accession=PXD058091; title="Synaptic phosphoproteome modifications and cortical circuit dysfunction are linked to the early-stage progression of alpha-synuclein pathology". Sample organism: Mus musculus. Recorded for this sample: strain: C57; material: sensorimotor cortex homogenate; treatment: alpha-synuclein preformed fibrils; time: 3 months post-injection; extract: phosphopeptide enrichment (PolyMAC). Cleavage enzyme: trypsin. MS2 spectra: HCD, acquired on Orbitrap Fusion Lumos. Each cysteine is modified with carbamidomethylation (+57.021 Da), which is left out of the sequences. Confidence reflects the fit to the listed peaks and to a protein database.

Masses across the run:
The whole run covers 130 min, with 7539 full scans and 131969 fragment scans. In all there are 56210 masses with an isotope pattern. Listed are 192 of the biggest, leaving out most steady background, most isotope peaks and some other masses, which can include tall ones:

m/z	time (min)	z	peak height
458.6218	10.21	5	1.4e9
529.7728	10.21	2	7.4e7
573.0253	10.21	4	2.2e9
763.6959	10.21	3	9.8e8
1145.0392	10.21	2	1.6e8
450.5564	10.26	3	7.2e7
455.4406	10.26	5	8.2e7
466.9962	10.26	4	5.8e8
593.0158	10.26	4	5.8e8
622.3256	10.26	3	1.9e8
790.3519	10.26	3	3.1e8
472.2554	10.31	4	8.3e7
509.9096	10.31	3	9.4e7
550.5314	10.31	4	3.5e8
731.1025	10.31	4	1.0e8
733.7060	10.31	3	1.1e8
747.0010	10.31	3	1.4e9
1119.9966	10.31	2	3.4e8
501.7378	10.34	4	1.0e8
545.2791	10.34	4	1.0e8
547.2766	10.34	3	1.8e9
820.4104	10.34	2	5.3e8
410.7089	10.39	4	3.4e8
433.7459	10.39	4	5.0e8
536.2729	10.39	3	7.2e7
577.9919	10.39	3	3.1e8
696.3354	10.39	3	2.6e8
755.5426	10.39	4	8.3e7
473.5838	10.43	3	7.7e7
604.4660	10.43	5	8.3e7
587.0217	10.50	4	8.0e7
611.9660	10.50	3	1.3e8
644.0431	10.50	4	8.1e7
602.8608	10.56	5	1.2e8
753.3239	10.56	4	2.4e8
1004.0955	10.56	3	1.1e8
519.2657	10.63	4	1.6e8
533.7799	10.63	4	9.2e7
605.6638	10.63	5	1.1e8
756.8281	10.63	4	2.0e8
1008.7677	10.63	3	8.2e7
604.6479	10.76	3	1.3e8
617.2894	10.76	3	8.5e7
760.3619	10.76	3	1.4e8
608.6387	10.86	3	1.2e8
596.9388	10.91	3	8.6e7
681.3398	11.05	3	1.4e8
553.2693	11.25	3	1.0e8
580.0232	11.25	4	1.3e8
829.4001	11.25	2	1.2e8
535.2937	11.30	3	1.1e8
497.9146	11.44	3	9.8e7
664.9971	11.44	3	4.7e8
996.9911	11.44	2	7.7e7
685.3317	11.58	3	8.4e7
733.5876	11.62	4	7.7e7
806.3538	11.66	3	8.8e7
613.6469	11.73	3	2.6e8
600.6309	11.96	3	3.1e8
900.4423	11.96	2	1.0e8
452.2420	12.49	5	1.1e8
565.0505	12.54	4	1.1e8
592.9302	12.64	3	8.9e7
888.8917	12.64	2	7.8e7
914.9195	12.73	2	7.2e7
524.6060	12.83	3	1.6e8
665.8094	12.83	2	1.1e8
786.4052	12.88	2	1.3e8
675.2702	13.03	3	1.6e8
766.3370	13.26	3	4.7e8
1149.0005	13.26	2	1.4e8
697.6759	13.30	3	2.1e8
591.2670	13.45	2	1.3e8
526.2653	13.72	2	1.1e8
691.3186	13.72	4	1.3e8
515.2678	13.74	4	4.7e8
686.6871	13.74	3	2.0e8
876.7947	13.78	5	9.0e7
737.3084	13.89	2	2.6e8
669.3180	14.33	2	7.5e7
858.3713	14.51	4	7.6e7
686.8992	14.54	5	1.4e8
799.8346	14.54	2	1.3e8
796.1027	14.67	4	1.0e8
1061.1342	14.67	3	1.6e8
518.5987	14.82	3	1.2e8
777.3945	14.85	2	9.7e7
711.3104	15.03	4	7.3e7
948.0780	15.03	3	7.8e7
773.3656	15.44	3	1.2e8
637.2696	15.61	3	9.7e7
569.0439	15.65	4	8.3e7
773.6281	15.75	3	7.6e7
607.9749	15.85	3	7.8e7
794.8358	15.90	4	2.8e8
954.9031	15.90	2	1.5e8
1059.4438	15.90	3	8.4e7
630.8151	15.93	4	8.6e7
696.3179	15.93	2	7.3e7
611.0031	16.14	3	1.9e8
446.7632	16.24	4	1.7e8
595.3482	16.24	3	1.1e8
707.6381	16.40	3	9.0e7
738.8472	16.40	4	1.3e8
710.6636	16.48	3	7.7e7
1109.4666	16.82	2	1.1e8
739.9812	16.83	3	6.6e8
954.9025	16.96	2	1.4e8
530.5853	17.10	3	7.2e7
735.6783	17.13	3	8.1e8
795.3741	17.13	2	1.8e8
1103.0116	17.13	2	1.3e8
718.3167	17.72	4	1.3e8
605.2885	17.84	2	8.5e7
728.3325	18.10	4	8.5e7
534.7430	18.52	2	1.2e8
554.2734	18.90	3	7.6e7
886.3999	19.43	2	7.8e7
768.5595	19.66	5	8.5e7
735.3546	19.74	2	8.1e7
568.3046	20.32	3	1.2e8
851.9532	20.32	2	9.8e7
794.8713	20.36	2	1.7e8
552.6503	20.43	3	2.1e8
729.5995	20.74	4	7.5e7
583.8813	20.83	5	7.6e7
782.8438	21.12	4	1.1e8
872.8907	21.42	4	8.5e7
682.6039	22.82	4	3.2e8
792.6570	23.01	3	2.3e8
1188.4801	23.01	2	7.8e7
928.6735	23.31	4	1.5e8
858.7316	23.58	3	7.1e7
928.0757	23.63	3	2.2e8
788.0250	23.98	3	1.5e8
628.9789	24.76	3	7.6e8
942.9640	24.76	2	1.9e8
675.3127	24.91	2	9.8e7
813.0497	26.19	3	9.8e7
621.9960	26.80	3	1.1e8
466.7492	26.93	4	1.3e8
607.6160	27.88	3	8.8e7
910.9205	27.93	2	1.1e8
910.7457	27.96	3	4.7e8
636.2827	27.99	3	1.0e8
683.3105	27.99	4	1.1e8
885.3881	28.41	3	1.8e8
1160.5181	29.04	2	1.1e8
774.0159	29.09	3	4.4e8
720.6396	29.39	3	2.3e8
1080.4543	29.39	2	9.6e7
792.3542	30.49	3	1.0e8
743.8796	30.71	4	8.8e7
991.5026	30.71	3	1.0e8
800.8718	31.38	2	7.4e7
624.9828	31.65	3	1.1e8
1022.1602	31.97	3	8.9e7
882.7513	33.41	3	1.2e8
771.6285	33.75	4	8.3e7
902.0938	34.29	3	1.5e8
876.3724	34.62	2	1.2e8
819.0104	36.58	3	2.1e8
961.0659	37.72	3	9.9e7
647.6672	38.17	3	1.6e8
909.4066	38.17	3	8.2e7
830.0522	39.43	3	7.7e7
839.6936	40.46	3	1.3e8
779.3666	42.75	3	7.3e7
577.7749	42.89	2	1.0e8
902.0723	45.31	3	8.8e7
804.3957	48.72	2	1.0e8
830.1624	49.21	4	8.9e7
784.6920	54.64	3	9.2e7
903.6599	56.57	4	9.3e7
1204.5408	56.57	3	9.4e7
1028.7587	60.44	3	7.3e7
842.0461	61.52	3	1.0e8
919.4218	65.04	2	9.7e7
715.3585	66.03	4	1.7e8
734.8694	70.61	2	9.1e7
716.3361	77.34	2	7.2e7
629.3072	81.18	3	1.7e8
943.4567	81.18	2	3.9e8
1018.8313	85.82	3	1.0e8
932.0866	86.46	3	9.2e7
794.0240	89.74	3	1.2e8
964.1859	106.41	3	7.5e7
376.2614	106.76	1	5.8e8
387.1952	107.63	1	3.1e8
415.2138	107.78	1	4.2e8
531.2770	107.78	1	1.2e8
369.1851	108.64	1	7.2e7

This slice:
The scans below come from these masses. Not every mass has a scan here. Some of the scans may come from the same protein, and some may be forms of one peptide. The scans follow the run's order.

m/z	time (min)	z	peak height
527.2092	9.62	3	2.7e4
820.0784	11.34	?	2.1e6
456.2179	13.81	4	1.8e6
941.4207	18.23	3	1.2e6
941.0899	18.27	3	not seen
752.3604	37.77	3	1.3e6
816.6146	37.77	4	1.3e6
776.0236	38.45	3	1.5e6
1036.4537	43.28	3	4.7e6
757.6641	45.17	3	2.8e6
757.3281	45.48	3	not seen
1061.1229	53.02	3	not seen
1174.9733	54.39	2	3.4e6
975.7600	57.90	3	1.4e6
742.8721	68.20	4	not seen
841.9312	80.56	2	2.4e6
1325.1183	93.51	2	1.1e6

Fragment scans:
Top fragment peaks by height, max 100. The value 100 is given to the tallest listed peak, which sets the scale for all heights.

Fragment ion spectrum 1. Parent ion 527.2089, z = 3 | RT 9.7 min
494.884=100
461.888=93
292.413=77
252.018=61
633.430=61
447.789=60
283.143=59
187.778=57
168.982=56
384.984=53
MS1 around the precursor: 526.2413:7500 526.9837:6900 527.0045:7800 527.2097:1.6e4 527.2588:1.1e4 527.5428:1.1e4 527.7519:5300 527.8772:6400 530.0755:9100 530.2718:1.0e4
Interpreted peaks: none
Interpretation: unidentified

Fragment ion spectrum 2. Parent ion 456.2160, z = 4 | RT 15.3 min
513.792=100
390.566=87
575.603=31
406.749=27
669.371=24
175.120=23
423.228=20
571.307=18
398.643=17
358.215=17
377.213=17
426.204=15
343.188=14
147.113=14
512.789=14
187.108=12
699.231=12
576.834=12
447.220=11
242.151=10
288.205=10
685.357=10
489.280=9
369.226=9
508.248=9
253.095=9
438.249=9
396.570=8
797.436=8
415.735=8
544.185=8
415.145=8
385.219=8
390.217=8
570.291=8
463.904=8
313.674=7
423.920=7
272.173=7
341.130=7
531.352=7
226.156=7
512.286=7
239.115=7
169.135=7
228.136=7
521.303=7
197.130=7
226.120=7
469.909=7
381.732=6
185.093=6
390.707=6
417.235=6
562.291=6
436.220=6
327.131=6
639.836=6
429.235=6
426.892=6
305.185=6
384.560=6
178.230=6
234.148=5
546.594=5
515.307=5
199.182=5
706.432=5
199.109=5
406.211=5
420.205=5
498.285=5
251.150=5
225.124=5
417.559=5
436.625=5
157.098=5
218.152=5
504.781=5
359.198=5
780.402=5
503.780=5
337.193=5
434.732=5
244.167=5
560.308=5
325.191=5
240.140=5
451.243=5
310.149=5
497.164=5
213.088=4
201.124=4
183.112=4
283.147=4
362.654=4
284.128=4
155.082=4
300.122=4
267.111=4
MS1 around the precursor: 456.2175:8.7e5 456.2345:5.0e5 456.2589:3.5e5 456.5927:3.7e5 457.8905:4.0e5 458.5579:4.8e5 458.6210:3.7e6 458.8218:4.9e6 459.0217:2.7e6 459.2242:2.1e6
Interpreted peaks: 175.120 -> y1 +R | 272.173 -> y2 +P | 515.307 -> y4 +SR | 358.215 -> y6²⁺ +SI | 415.735 -> y7²⁺ +D | 513.792 -> y9²⁺ +PV | 571.307 -> y10²⁺ +D | 639.836 -> y11²⁺ +H | 426.892 -> y11³⁺ | 469.909 -> y12³⁺ +E | 508.248 -> y13³⁺ +D | 546.594 -> y14³⁺ +D | 575.603 -> y15³⁺ +S | 185.093 -> b2 +PS | 300.122 -> b3 +D | 415.145 -> b4 +D | 544.185 -> b5 +E | 341.130 -> b6²⁺ +H | 398.643 -> b7²⁺ +D | 498.285 -> y4-NH3 | 504.781 -> y9-H2O²⁺ | 562.291 -> y10-H2O²⁺ | 157.098 -> a2 | 497.164 -> int. DDEH
Interpretation: PSDDEHDPVDSISRPR, secure

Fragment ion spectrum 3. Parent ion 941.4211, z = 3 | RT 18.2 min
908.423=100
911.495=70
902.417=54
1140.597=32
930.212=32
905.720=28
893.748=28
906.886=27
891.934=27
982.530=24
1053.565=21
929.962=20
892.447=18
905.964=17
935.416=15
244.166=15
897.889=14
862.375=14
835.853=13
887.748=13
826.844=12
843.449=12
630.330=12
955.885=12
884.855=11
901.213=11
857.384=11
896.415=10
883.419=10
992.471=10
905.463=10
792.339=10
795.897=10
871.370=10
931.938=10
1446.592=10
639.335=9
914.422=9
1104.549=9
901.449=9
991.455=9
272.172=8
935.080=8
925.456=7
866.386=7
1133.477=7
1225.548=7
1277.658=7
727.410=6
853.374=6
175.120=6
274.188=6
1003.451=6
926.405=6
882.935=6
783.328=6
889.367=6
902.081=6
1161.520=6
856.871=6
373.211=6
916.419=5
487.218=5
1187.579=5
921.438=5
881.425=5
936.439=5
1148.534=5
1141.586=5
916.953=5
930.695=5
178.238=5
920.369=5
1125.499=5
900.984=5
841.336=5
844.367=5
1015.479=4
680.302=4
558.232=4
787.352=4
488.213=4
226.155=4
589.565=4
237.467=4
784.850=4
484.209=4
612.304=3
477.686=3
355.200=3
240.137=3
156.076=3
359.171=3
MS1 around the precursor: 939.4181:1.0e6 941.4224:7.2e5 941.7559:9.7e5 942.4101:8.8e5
Interpreted peaks: 175.120 -> y1 +R | 274.188 -> y2 +V | 727.410 -> y6 | 911.495 -> y8 +PS | 982.530 -> y9 +A | 1053.565 -> y10 +A | 1140.597 -> y11 +S | 1277.658 -> y12 +H | 639.335 -> y12²⁺ | 795.897 -> y15²⁺ +PSE | 359.171 -> b3 +SRD | 488.213 -> b4 +E | 841.336 -> b15²⁺ | 920.369 -> b17²⁺ +SA | 955.885 -> b18²⁺ +A | 355.200 -> y6-H2O²⁺ | 630.330 -> y12-H2O²⁺ | 881.425 -> y17-NH3²⁺ | 931.938 -> y18-NH3²⁺ | 1133.477 -> b11-H3PO4 | 1446.592 -> b14-H3PO4 | 792.339 -> b15-H3PO4²⁺ | 835.853 -> b16-H3PO4²⁺ | 871.370 -> b17-H3PO4²⁺ | 906.886 -> b18-H3PO4²⁺ | 1225.548 -> b24-H3PO4²⁺ | 908.423 -> precursor-H3PO4³⁺ | 935.080 -> precursor-H2O³⁺ | 935.416 -> precursor-NH3³⁺ | 240.137 -> int. AAP
Interpretation: SRDES[+79.9663]ASETSTPSEHSAAPSPQVEVR at M+1, outside chance; alternatively SRDESASETST[+79.9663]PSEHSAAPSPQVEVR at M+1, outside chance; alternatively SRDESAS[+79.9663]ETSTPSEHSAAPSPQVEVR at M+1, outside chance; alternatively SRDESASETS[+79.9663]TPSEHSAAPSPQVEVR at M+1, outside chance

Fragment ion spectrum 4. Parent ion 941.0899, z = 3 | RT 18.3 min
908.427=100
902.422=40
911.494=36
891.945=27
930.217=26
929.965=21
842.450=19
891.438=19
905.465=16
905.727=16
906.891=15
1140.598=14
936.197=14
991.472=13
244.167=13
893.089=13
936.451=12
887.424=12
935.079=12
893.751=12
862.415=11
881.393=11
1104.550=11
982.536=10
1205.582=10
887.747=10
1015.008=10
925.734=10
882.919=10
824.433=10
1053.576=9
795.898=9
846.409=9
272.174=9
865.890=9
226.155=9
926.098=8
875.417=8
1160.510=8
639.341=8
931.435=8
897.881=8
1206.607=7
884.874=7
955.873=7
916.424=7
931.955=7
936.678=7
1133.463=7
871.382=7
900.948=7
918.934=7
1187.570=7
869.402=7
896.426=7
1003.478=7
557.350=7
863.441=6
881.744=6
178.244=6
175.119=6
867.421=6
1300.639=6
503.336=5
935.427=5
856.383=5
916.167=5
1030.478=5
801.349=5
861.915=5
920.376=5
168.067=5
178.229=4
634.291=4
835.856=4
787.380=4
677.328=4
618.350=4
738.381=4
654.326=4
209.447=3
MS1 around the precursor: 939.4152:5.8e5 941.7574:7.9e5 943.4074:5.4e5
Interpreted peaks: 175.119 -> y1 +R | 911.494 -> y8 | 982.536 -> y9 +A | 1053.576 -> y10 +A | 1140.598 -> y11 +S | 639.341 -> y12²⁺ +H | 795.898 -> y15²⁺ +PSE | 846.409 -> y16²⁺ +T | 955.873 -> b18²⁺ | 787.380 -> y15-NH3²⁺ | 931.955 -> y18-NH3²⁺ | 1133.463 -> b11-H3PO4 | 835.856 -> b16-H3PO4²⁺ | 871.382 -> b17-H3PO4²⁺ | 906.891 -> b18-H3PO4²⁺ | 908.427 -> precursor-H3PO4³⁺ | 935.079 -> precursor-H2O³⁺
Interpretation: S[+79.9663]RDESASETSTPSEHSAAPSPQVEVR, outside chance; alternatively SRDES[+79.9663]ASETSTPSEHSAAPSPQVEVR, outside chance; alternatively SRDESAS[+79.9663]ETSTPSEHSAAPSPQVEVR, outside chance; alternatively SRDESASETST[+79.9663]PSEHSAAPSPQVEVR, outside chance

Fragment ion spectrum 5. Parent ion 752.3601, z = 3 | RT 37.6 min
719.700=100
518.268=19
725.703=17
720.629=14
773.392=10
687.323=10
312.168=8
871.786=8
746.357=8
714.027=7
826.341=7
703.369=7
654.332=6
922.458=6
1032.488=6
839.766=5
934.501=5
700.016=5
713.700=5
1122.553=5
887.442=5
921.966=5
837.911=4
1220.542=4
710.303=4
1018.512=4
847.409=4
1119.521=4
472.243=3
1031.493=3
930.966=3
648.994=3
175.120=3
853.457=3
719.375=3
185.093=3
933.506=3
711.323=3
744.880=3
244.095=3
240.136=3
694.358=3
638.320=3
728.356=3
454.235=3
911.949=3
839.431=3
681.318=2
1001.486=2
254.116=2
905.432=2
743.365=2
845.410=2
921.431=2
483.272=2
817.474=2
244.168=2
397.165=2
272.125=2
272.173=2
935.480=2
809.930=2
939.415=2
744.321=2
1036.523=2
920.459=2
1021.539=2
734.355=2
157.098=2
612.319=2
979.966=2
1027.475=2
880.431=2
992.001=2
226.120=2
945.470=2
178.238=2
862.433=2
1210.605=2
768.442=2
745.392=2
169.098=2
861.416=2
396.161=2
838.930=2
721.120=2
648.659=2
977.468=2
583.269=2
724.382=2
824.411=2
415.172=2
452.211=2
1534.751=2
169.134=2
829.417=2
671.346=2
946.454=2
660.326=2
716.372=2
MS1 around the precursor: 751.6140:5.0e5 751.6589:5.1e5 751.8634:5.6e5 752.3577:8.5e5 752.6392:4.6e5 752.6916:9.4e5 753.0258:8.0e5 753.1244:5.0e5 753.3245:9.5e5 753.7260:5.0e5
Interpreted peaks: 175.120 -> y1 +R | 312.168 -> y4²⁺ +EYR | 518.268 -> y8²⁺ | 744.880 -> y13²⁺ | 773.392 -> y14²⁺ +G | 837.911 -> y15²⁺ +E | 887.442 -> y16²⁺ +V | 930.966 -> y17²⁺ +S | 1220.542 -> b12 | 920.459 -> y7-H2O | 1018.512 -> y8-NH3 | 921.966 -> y17-H2O²⁺ | 922.458 -> y17-NH3²⁺ | 483.272 -> b5-H3PO4 | 612.319 -> b6-H3PO4 | 880.431 -> b10-H3PO4 | 1122.553 -> b12-H3PO4 | 1534.751 -> b16-H3PO4 | 719.700 -> precursor-H3PO4³⁺ | 746.357 -> precursor-H2O³⁺ | 157.098 -> int. PS-CO | 185.093 -> int. PS | 454.235 -> int. PGGLE
Interpretation: S[+79.9663]ARSVEGPGGLEPSLDEYRR, favoured; alternatively SARS[+79.9663]VEGPGGLEPSLDEYRR, outside chance

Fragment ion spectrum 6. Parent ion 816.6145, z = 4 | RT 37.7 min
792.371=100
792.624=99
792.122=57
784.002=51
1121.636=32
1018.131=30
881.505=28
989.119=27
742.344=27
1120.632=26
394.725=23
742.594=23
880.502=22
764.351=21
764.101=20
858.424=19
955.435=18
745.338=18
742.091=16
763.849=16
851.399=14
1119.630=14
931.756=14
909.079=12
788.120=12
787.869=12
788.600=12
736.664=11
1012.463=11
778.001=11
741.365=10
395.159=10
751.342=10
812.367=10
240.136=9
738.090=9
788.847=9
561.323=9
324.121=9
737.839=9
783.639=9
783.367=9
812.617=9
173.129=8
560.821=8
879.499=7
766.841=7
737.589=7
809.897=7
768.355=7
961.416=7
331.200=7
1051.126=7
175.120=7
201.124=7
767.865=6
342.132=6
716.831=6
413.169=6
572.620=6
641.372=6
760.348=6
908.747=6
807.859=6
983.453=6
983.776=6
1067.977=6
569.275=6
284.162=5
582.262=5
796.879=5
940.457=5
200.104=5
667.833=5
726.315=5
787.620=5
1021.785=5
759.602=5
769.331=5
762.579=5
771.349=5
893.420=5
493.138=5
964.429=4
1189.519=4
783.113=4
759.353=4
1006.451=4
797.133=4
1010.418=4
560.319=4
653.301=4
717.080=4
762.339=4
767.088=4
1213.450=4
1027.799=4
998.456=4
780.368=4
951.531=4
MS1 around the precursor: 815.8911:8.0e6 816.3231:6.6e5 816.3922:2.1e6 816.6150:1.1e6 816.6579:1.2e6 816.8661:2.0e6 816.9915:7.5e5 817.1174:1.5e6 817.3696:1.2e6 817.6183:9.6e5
Interpreted peaks: 175.120 -> y1 +R | 394.725 -> y6²⁺ | 667.833 -> y11²⁺ | 741.365 -> y12²⁺ +F | 809.897 -> y13²⁺ +H | 858.424 -> y14²⁺ +P | 572.620 -> y14³⁺ | 780.368 -> y18³⁺ | 851.399 -> y20³⁺ +GR | 908.747 -> y22³⁺ +GD | 964.429 -> y23³⁺ +S[+79.9663] | 1021.785 -> y25³⁺ +TA | 201.124 -> b2 +IS | 284.162 -> b3-H2O | 1189.519 -> b21-H3PO4²⁺ | 173.129 -> a2 | 792.122 -> precursor-H3PO4⁴⁺ | 812.367 -> precursor-NH3⁴⁺ | 792.371 -> precursor-H3PO4⁴⁺ 13C | 792.624 -> precursor-H3PO4⁴⁺ 13C2 | 812.617 -> precursor-NH3⁴⁺ 13C | 909.079 -> y22³⁺ 13C
Interpretation: ISTAS[+79.9663]GDGRHYCYPHFTCAVDTENIRR, outside chance; alternatively IST[+79.9663]ASGDGRHYCYPHFTCAVDTENIRR, outside chance; alternatively ISTASGDGRHY[+79.9663]CYPHFTCAVDTENIRR, outside chance; alternatively IS[+79.9663]TASGDGRHYCYPHFTCAVDTENIRR, outside chance

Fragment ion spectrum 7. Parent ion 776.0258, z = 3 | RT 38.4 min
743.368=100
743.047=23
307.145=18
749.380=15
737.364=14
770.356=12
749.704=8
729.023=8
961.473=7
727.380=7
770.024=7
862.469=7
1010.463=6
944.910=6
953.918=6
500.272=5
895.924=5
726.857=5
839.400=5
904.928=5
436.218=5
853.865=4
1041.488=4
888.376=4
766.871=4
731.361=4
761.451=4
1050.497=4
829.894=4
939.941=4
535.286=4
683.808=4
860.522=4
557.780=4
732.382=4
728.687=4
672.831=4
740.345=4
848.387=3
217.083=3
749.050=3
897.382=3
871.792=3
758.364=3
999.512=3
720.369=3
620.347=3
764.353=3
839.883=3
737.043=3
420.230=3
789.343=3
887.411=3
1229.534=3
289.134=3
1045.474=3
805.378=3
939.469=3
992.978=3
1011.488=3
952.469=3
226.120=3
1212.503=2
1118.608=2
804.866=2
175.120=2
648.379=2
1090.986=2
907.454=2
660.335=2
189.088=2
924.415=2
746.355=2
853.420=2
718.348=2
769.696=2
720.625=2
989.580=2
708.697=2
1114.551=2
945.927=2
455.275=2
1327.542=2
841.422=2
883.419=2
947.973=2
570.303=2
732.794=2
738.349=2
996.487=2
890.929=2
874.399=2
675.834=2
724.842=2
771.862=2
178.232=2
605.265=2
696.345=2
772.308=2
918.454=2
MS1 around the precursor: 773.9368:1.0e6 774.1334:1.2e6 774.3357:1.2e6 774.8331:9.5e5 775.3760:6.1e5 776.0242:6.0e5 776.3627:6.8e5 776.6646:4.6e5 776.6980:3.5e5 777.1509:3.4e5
Interpreted peaks: 307.145 -> y2 +CK | 420.230 -> y3 +I | 620.347 -> y5 +SL | 749.380 -> y6 +E | 862.469 -> y7 +L | 999.512 -> y8 +H | 500.272 -> y8²⁺ | 1114.551 -> y9 +D | 557.780 -> y9²⁺ | 672.831 -> y11²⁺ +TE | 737.364 -> y12²⁺ +E | 829.894 -> y14²⁺ +AN | 887.411 -> y15²⁺ +D | 1212.503 -> b10 | 1327.542 -> b11 +D | 732.794 -> b12²⁺ +H | 789.343 -> b13²⁺ +L | 853.865 -> b14²⁺ +E | 897.382 -> b15²⁺ +S | 953.918 -> b16²⁺ +L | 1010.463 -> b17²⁺ +I | 289.134 -> y2-H2O | 731.361 -> y6-H2O | 455.275 -> b4-H3PO4 | 570.303 -> b5-H3PO4 | 1229.534 -> b11-H3PO4 | 683.808 -> b12-H3PO4²⁺ | 740.345 -> b13-H3PO4²⁺ | 804.866 -> b14-H3PO4²⁺ | 848.387 -> b15-H3PO4²⁺ | 888.376 -> b15-H2O²⁺ | 904.928 -> b16-H3PO4²⁺ | 944.910 -> b16-H2O²⁺ | 961.473 -> b17-H3PO4²⁺ | 1041.488 -> b18-H3PO4²⁺ | 743.368 -> precursor-H3PO4³⁺ | 770.024 -> precursor-H2O³⁺ | 770.356 -> precursor-NH3³⁺ | 189.088 -> int. ES-CO | 217.083 -> int. ES
Interpretation: RKTS[+79.9663]DANETEDHLESLICK, favoured; alternatively RKT[+79.9663]SDANETEDHLESLICK, outside chance

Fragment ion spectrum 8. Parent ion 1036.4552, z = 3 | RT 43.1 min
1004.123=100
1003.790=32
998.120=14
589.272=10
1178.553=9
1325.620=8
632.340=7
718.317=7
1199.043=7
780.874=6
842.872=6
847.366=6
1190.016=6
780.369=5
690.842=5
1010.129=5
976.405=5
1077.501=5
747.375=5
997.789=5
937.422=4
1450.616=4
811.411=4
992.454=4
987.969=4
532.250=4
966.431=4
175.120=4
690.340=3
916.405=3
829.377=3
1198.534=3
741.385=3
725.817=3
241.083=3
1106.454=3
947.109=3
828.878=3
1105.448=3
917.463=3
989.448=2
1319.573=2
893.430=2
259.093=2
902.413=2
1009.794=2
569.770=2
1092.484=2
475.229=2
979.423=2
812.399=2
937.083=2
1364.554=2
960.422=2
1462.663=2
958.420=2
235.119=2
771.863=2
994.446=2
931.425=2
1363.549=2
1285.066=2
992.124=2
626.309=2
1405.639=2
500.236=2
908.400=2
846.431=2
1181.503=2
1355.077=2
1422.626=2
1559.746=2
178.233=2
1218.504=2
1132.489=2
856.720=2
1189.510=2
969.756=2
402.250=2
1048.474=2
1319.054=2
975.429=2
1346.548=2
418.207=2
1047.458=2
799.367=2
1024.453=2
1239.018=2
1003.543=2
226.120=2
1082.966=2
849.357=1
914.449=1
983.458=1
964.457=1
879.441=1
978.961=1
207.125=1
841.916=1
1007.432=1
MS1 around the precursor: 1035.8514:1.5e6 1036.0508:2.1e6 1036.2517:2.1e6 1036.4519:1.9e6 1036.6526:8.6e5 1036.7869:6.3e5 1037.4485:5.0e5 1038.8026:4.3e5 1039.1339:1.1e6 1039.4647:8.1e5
Interpreted peaks: 175.120 -> y1 +R | 402.250 -> y3 +NI | 632.340 -> y5 +TE | 747.375 -> y6 +D | 846.431 -> y7 +V | 917.463 -> y8 +A | 1077.501 -> y9 +C | 1178.553 -> y10 +T | 1325.620 -> y11 +F | 1462.663 -> y12 +H | 1559.746 -> y13 +P | 780.369 -> y13²⁺ | 1198.534 -> y19²⁺ | 771.863 -> y13-NH3²⁺ | 1082.966 -> y17-H2O²⁺ | 1190.016 -> y19-NH3²⁺ | 1319.054 -> y22-H2O²⁺ | 1319.573 -> y22-NH3²⁺ | 1355.077 -> y23-NH3²⁺ | 964.457 -> b10-H3PO4 | 1450.616 -> b13-H3PO4 | 725.817 -> b13-H3PO4²⁺ | 842.872 -> b15-H3PO4²⁺ | 916.405 -> b16-H3PO4²⁺ | 1189.510 -> b21-H3PO4²⁺ | 1003.790 -> precursor-H3PO4³⁺ | 780.874 -> y13²⁺ 13C | 1004.123 -> precursor-H3PO4³⁺ 13C | 1199.043 -> y19²⁺ 13C
Interpretation: IS[+79.9663]TASGDGRHYCYPHFTCAVDTENIR, uncertain; alternatively ISTAS[+79.9663]GDGRHYCYPHFTCAVDTENIR, outside chance; alternatively IST[+79.9663]ASGDGRHYCYPHFTCAVDTENIR, outside chance

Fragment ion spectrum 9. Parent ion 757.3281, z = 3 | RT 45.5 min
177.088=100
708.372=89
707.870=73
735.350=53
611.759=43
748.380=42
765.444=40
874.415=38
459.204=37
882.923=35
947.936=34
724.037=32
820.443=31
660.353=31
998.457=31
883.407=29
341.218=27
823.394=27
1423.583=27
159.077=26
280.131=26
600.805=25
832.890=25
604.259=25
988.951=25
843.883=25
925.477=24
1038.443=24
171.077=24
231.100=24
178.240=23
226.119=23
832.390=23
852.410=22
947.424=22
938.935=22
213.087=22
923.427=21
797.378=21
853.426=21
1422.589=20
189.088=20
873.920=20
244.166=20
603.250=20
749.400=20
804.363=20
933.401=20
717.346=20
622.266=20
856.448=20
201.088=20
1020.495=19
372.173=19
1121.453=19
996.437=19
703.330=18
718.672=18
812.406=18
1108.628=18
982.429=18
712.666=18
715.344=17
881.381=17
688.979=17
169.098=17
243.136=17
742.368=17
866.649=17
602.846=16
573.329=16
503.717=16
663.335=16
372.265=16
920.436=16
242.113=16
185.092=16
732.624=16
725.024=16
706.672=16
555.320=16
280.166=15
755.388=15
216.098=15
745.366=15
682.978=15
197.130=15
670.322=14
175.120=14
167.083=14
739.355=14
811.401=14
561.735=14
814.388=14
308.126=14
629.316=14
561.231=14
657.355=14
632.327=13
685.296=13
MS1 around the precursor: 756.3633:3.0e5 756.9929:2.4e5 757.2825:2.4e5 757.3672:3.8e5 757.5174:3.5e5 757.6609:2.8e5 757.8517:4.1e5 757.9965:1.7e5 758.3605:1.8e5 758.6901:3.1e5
Interpreted peaks: 177.088 -> y2 +SA | 749.400 -> y7 | 820.443 -> y8 +A | 372.173 -> b3 +FSH | 459.204 -> b4 +S | 622.266 -> b5 +Y | 735.350 -> b6 +L | 881.381 -> b15²⁺ | 996.437 -> b17²⁺ +TE | 159.077 -> y2-H2O | 604.259 -> b5-H2O | 717.346 -> b6-H2O | 804.363 -> b7-H2O | 503.717 -> b9-H3PO4²⁺ | 1121.453 -> b10-H3PO4 | 561.231 -> b10-H3PO4²⁺ | 611.759 -> b11-H3PO4²⁺ | 1422.589 -> b13-H3PO4 | 832.390 -> b15-H3PO4²⁺ | 882.923 -> b16-H3PO4²⁺ | 947.424 -> b17-H3PO4²⁺ | 1038.443 -> b18-NH3²⁺ | 561.735 -> b10-H3PO4²⁺ 13C | 832.890 -> b15-H3PO4²⁺ 13C | 1423.583 -> b13-H3PO4 13C
Interpretation: FSHSYLSDS[+79.9663]DTEAKLTETSA at M+1, favoured; alternatively FSHSYLS[+79.9663]DSDTEAKLTETSA at M+1, outside chance

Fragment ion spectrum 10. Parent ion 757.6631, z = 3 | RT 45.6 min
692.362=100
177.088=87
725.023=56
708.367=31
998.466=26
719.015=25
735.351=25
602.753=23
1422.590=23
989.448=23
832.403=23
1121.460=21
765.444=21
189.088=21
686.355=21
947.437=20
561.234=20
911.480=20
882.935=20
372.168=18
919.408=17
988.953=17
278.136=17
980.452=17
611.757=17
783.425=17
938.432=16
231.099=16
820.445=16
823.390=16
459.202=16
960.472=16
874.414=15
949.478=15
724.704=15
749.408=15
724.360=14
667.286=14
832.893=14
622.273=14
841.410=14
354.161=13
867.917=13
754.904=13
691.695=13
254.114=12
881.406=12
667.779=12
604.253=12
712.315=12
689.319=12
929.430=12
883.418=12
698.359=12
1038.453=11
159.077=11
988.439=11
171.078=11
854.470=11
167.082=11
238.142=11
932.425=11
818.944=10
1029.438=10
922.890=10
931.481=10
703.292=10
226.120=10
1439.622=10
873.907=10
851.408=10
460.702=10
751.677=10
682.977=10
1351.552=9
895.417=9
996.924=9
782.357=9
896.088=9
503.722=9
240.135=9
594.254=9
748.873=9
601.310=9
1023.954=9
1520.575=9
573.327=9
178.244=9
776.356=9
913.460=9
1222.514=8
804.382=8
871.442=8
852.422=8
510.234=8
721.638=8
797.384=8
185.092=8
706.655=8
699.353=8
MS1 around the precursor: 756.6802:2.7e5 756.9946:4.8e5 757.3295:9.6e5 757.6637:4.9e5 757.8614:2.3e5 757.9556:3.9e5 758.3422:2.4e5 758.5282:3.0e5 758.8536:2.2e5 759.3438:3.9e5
Interpreted peaks: 177.088 -> y2 +SA | 278.136 -> y3 +T | 749.408 -> y7 | 820.445 -> y8 +A | 372.168 -> b3 +FSH | 459.202 -> b4 +S | 735.351 -> b6 +YL | 1520.575 -> b13 | 159.077 -> y2-H2O | 931.481 -> y9-H2O | 354.161 -> b3-H2O | 604.253 -> b5-H2O | 919.408 -> b8-H3PO4 | 503.722 -> b9-H3PO4²⁺ | 1121.460 -> b10-H3PO4 | 561.234 -> b10-H3PO4²⁺ | 1222.514 -> b11-H3PO4 | 611.757 -> b11-H3PO4²⁺ | 1351.552 -> b12-H3PO4 | 1422.590 -> b13-H3PO4 | 922.890 -> b16-H2O²⁺ | 947.437 -> b17-H3PO4²⁺
Interpretation: FSHSYLS[+79.9663]DSDTEAKLTETSA at M+2, uncertain; alternatively FSHSYLSDS[+79.9663]DTEAKLTETSA at M+2, uncertain

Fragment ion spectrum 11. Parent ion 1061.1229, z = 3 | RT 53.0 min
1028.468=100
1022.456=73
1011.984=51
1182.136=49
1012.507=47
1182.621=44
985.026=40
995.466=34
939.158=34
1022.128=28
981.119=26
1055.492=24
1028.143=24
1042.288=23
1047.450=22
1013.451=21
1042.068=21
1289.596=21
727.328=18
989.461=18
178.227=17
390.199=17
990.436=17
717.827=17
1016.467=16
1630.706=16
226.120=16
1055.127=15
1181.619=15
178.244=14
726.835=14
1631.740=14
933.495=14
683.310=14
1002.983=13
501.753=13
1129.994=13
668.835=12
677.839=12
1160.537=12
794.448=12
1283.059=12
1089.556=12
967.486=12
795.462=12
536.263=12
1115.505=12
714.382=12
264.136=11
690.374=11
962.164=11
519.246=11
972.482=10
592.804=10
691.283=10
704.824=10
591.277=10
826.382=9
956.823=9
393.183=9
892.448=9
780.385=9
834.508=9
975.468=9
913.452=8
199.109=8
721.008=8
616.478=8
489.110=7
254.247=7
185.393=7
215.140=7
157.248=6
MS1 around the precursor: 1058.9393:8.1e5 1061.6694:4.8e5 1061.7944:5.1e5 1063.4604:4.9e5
Interpreted peaks: 390.199 -> y4 | 519.246 -> y5 +E | 691.283 -> y7 +GD | 990.436 -> y10 +AEV | 1047.450 -> y11 +G | 1160.537 -> y12 +L | 1289.596 -> y13 +E | 1630.706 -> y16 +PED | 536.263 -> b10-H3PO4²⁺ | 592.804 -> b11-H3PO4²⁺ | 683.310 -> b12-H3PO4²⁺ | 726.835 -> b13-H3PO4²⁺
Interpretation: S[+79.9663]SASELRRDSLT[+79.9663]SPEDELGAEVGDEAGDK at M+1, outside chance; alternatively S[+79.9663]SASELRRDSLTS[+79.9663]PEDELGAEVGDEAGDK at M+1, outside chance

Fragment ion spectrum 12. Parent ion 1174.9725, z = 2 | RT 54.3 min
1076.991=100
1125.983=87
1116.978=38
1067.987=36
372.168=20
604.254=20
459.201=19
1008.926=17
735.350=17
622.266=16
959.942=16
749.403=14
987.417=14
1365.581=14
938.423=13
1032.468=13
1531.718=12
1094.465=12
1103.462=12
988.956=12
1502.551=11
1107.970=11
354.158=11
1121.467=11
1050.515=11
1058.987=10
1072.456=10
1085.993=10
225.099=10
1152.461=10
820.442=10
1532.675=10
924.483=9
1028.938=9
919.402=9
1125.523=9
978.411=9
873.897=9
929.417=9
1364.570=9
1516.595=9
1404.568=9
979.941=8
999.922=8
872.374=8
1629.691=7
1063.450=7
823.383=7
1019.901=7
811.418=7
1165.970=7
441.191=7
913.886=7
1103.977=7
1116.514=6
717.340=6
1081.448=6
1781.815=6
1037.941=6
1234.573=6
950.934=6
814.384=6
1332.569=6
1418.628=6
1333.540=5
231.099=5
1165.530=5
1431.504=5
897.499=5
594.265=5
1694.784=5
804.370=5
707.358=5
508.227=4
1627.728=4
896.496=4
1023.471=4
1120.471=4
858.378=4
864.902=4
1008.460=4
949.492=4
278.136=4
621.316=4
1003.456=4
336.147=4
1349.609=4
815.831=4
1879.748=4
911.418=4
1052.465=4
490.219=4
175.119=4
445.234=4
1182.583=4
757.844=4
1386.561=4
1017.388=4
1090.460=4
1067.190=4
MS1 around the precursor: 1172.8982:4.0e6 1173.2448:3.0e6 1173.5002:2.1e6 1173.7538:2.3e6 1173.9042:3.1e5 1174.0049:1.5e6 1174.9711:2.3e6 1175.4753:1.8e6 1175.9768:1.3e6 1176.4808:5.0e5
Interpreted peaks: 278.136 -> y3 +TSA | 508.227 -> y5 +TE | 621.316 -> y6 +L | 749.403 -> y7 +K | 820.442 -> y8 +A | 949.492 -> y9 +E | 1332.569 -> y12 +SDT[+79.9663] | 372.168 -> b3 +FSH | 459.201 -> b4 +S | 622.266 -> b5 +Y | 735.350 -> b6 +L | 1017.388 -> b8 +S[+79.9663]D | 490.219 -> y5-H2O | 1234.573 -> y12-H3PO4 | 1349.609 -> y13-H3PO4 | 1516.595 -> y14-H3PO4 | 1629.691 -> y15-H3PO4 | 1008.926 -> y18-H3PO4²⁺ | 354.158 -> b3-H2O | 441.191 -> b4-H2O | 604.254 -> b5-H2O | 717.340 -> b6-H2O | 804.370 -> b7-H3PO4 | 919.402 -> b8-H3PO4 | 1121.467 -> b10-H3PO4 | 1431.504 -> b12-H3PO4 | 1502.551 -> b13-H3PO4 | 815.831 -> b14-H3PO4²⁺ | 872.374 -> b15-H3PO4²⁺ | 987.417 -> b17-H3PO4²⁺ | 1037.941 -> b18-H3PO4²⁺ | 1081.448 -> b19-H3PO4²⁺ | 707.358 -> a6 | 1125.983 -> precursor-H3PO4²⁺ | 1165.970 -> precursor-H2O²⁺ | 445.234 -> int. LTET
Interpretation: FSHSYLS[+79.9663]DSDT[+79.9663]EAKLTETSA, favoured; alternatively FSHSYLS[+79.9663]DS[+79.9663]DTEAKLTETSA, outside chance

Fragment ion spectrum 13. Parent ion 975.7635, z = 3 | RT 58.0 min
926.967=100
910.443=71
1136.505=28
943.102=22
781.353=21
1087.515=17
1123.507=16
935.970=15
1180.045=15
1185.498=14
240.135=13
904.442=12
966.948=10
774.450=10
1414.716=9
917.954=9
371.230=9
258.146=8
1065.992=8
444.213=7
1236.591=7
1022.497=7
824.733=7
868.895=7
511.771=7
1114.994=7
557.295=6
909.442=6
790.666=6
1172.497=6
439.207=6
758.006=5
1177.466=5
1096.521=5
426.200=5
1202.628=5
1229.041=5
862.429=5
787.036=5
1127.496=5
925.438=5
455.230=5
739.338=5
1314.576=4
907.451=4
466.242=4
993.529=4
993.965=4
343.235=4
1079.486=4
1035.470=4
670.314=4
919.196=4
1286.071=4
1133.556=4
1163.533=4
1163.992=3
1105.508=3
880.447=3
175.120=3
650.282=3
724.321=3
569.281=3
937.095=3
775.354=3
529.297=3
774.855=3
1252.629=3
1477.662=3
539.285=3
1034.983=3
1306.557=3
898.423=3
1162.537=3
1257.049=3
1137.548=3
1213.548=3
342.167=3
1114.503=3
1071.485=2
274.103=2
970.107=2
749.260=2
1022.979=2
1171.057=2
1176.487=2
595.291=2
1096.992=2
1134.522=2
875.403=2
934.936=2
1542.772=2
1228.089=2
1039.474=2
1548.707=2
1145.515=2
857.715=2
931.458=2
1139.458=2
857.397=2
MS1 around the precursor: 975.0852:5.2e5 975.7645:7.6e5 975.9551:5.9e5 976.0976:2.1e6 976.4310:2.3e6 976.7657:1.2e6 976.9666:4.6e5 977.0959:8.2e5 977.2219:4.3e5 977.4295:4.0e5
Interpreted peaks: 175.120 -> y1 +R | 466.242 -> y4 +GSF | 595.291 -> y5 +E | 724.321 -> y6 +E | 781.353 -> y7 +G | 909.442 -> y8 +K | 455.230 -> y8²⁺ | 511.771 -> y9²⁺ +L | 1137.548 -> y10 +D | 569.281 -> y10²⁺ | 670.314 -> y12²⁺ +SD | 258.146 -> b3 +GSI | 371.230 -> b4 +I | 880.447 -> b9 | 993.529 -> b10 +L | 1252.629 -> b13 +STA | 1114.994 -> y21-H3PO4²⁺ | 1172.497 -> y22-H3PO4²⁺ | 1229.041 -> y23-H3PO4²⁺ | 240.135 -> b3-H2O | 862.429 -> b9-H2O | 343.235 -> a4 | 943.102 -> precursor-H3PO4³⁺ | 274.103 -> int. EGS | 444.213 -> int. KGEE
Interpretation: GSIILDSGHLSTAS[+79.9663]S[+79.9663]SDDLKGEEGSFR, outside chance; alternatively GSIILDSGHLS[+79.9663]TASS[+79.9663]SDDLKGEEGSFR, outside chance; alternatively GSIILDSGHLS[+79.9663]TAS[+79.9663]SSDDLKGEEGSFR, outside chance; alternatively GSIILDSGHLST[+79.9663]ASS[+79.9663]SDDLKGEEGSFR, outside chance

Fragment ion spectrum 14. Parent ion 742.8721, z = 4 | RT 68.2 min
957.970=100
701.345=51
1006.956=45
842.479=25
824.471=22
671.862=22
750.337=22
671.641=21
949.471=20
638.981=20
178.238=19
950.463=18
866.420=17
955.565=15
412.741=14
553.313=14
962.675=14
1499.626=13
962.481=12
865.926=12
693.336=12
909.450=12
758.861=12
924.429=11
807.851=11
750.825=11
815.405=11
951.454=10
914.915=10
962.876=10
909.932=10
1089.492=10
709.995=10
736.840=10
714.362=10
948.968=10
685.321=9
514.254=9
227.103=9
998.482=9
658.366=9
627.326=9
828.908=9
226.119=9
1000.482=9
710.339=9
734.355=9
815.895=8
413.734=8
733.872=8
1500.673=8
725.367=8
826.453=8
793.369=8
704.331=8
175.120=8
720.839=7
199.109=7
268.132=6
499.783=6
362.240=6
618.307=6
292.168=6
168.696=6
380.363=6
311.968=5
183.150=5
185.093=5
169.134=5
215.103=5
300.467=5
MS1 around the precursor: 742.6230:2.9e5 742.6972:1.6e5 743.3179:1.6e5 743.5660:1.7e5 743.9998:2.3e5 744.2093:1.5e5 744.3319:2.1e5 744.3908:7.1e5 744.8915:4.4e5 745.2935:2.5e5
Interpreted peaks: 175.120 -> y1 +R | 658.366 -> y5 | 924.429 -> y7 +VS[+79.9663] | 750.337 -> y12²⁺ | 807.851 -> y13²⁺ +D | 914.915 -> y15²⁺ +TL | 1006.956 -> y17²⁺ +PS | 671.641 -> y17³⁺ | 292.168 -> b2 +YK | 842.479 -> b8 | 955.565 -> b9 +L | 826.453 -> y7-H3PO4 | 413.734 -> y7-H3PO4²⁺ | 701.345 -> y12-H3PO4²⁺ | 758.861 -> y13-H3PO4²⁺ | 815.405 -> y14-H3PO4²⁺ | 865.926 -> y15-H3PO4²⁺ | 909.450 -> y16-H3PO4²⁺ | 957.970 -> y17-H3PO4²⁺ | 824.471 -> b8-H2O | 412.741 -> b8-H2O²⁺ | 185.093 -> int. PS | 199.109 -> int. PE-CO | 215.103 -> int. DV | 227.103 -> int. PE | 514.254 -> int. PSTLD | 866.420 -> y15-H3PO4²⁺ 13C
Interpretation: YKPAPLATLPSTLDPAEYDVS[+79.9663]PETRR at M+1, probable

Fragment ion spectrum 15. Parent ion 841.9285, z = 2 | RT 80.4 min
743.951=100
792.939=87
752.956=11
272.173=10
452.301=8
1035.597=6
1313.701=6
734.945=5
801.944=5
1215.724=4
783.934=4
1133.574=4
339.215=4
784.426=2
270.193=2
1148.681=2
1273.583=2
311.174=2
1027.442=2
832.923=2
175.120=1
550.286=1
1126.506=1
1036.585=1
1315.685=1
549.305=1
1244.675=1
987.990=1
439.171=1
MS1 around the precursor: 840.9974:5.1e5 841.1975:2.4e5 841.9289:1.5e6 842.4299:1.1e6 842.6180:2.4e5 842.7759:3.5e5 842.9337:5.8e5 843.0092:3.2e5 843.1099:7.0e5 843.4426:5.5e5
Interpreted peaks: 175.120 -> y1 +R | 272.173 -> y2 +P | 439.171 -> y3 +S[+79.9663] | 1133.574 -> y10 | 270.193 -> b2 +RL | 1244.675 -> b11 | 1035.597 -> y10-H3PO4 | 1148.681 -> y11-H3PO4 | 1315.685 -> y12-H3PO4 | 339.215 -> b3-H3PO4 | 452.301 -> b4-H3PO4 | 1313.701 -> b12-H3PO4 | 792.939 -> precursor-H3PO4²⁺ | 832.923 -> precursor-H2O²⁺
Interpretation: RLS[+79.9663]LPGLLSQVS[+79.9663]PR, probable

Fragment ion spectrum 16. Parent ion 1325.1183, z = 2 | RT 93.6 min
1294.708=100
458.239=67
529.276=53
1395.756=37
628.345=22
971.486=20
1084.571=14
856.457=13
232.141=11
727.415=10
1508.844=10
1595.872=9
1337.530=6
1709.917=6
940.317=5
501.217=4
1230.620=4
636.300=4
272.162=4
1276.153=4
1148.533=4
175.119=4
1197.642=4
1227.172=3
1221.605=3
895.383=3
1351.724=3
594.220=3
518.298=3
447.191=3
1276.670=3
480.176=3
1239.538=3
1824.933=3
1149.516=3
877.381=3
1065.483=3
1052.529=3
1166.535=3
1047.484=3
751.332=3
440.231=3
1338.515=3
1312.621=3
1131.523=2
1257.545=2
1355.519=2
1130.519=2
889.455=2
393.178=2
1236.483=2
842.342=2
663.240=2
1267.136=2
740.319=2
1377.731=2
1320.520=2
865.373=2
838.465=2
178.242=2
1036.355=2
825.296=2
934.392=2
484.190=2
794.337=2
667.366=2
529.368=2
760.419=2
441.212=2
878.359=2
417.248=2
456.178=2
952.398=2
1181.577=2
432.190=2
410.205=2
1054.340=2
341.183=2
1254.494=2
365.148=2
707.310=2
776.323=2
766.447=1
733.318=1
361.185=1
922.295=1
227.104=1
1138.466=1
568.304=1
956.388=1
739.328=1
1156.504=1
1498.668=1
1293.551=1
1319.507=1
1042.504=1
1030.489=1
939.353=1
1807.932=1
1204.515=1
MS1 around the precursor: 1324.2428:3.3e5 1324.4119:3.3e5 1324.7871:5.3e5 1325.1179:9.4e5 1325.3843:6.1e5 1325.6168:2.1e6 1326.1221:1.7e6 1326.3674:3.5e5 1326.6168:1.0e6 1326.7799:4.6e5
Interpreted peaks: 175.119 -> y1 +R | 232.141 -> y2 +G | 361.185 -> y3 +E | 458.239 -> y4 +P | 529.276 -> y5 +A | 628.345 -> y6 +V | 727.415 -> y7 +V | 856.457 -> y8 +E | 971.486 -> y9 +D | 1084.571 -> y10 +L | 1294.708 -> y12 +PL | 1395.756 -> y13 +T | 1508.844 -> y14 +L | 1595.872 -> y15 +S | 1709.917 -> y16 +N | 1824.933 -> y17 +D | 272.162 -> b3 +TGL | 432.190 -> b4 +C | 825.296 -> b7 +S[+79.9663]PE | 940.317 -> b8 +D | 1355.519 -> b12 | 440.231 -> y4-H2O | 441.212 -> y4-NH3 | 1807.932 -> y17-NH3 | 501.217 -> b5-H3PO4 | 842.342 -> b8-H3PO4 | 956.388 -> b9-H3PO4 | 1036.355 -> b9-H2O | 1156.504 -> b11-H3PO4 | 1257.545 -> b12-H3PO4 | 227.104 -> int. PE | 456.178 -> int. PEDN | 568.304 -> int. PLLDE | 667.366 -> int. PLLDEV
Interpretation: TGLCS[+79.9663]PEDNSLTPLLDEVVAPEGR, secure

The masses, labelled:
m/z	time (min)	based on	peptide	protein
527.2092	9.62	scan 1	unknown	-
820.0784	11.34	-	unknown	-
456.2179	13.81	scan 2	PSDDEHDPVDSISRPR	Myo18a
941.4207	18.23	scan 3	SRDES[+79.9663]ASETSTPSEHSAAPSPQVEVR at M+1 (only a guess)	Myo18a, if the peptide is right
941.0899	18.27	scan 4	S[+79.9663]RDESASETSTPSEHSAAPSPQVEVR (only a guess)	Myo18a, if the peptide is right
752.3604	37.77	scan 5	S[+79.9663]ARSVEGPGGLEPSLDEYRR (site uncertain)	Fam171a2
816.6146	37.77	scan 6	ISTAS[+79.9663]GDGRHYCYPHFTCAVDTENIRR (only a guess)	Gnas, if the peptide is right
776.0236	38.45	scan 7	RKTS[+79.9663]DANETEDHLESLICK (site uncertain)	Ncbp1
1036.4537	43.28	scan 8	IS[+79.9663]TASGDGRHYCYPHFTCAVDTENIR (site uncertain)	Gnas
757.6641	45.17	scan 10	FSHSYLS[+79.9663]DSDTEAKLTETSA at M+2 (site uncertain)	Myo18a
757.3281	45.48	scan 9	FSHSYLSDS[+79.9663]DTEAKLTETSA at M+1 (site uncertain)	Myo18a
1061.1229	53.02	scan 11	S[+79.9663]SASELRRDSLT[+79.9663]SPEDELGAEVGDEAGDK at M+1 (only a guess)	Fam171a2, if the peptide is right
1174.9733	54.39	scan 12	FSHSYLS[+79.9663]DSDT[+79.9663]EAKLTETSA (site uncertain)	Myo18a
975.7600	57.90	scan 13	GSIILDSGHLSTAS[+79.9663]S[+79.9663]SDDLKGEEGSFR (only a guess)	Myo18a, if the peptide is right
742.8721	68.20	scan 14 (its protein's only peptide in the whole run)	YKPAPLATLPSTLDPAEYDVS[+79.9663]PETRR at M+1	Ndufb4 (rests on one peptide)
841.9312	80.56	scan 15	RLS[+79.9663]LPGLLSQVS[+79.9663]PR	Als2
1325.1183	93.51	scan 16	TGLCS[+79.9663]PEDNSLTPLLDEVVAPEGR	Fam171a2

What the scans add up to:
- Scans 2, 9, 10 and 12: 2 peptides of Unconventional myosin-XVIIIa (Myo18a, Q9JMH9). These scans cover residues 2015-2050 of its 2050 residues. Scans 3, 4 and 13 may belong here too.
- Scans 5 and 16: 2 peptides of Protein FAM171A2 (Fam171a2, A2A699). These scans cover residues 442-461 and 735-758 of its 822 residues. Scan 11 may belong here too.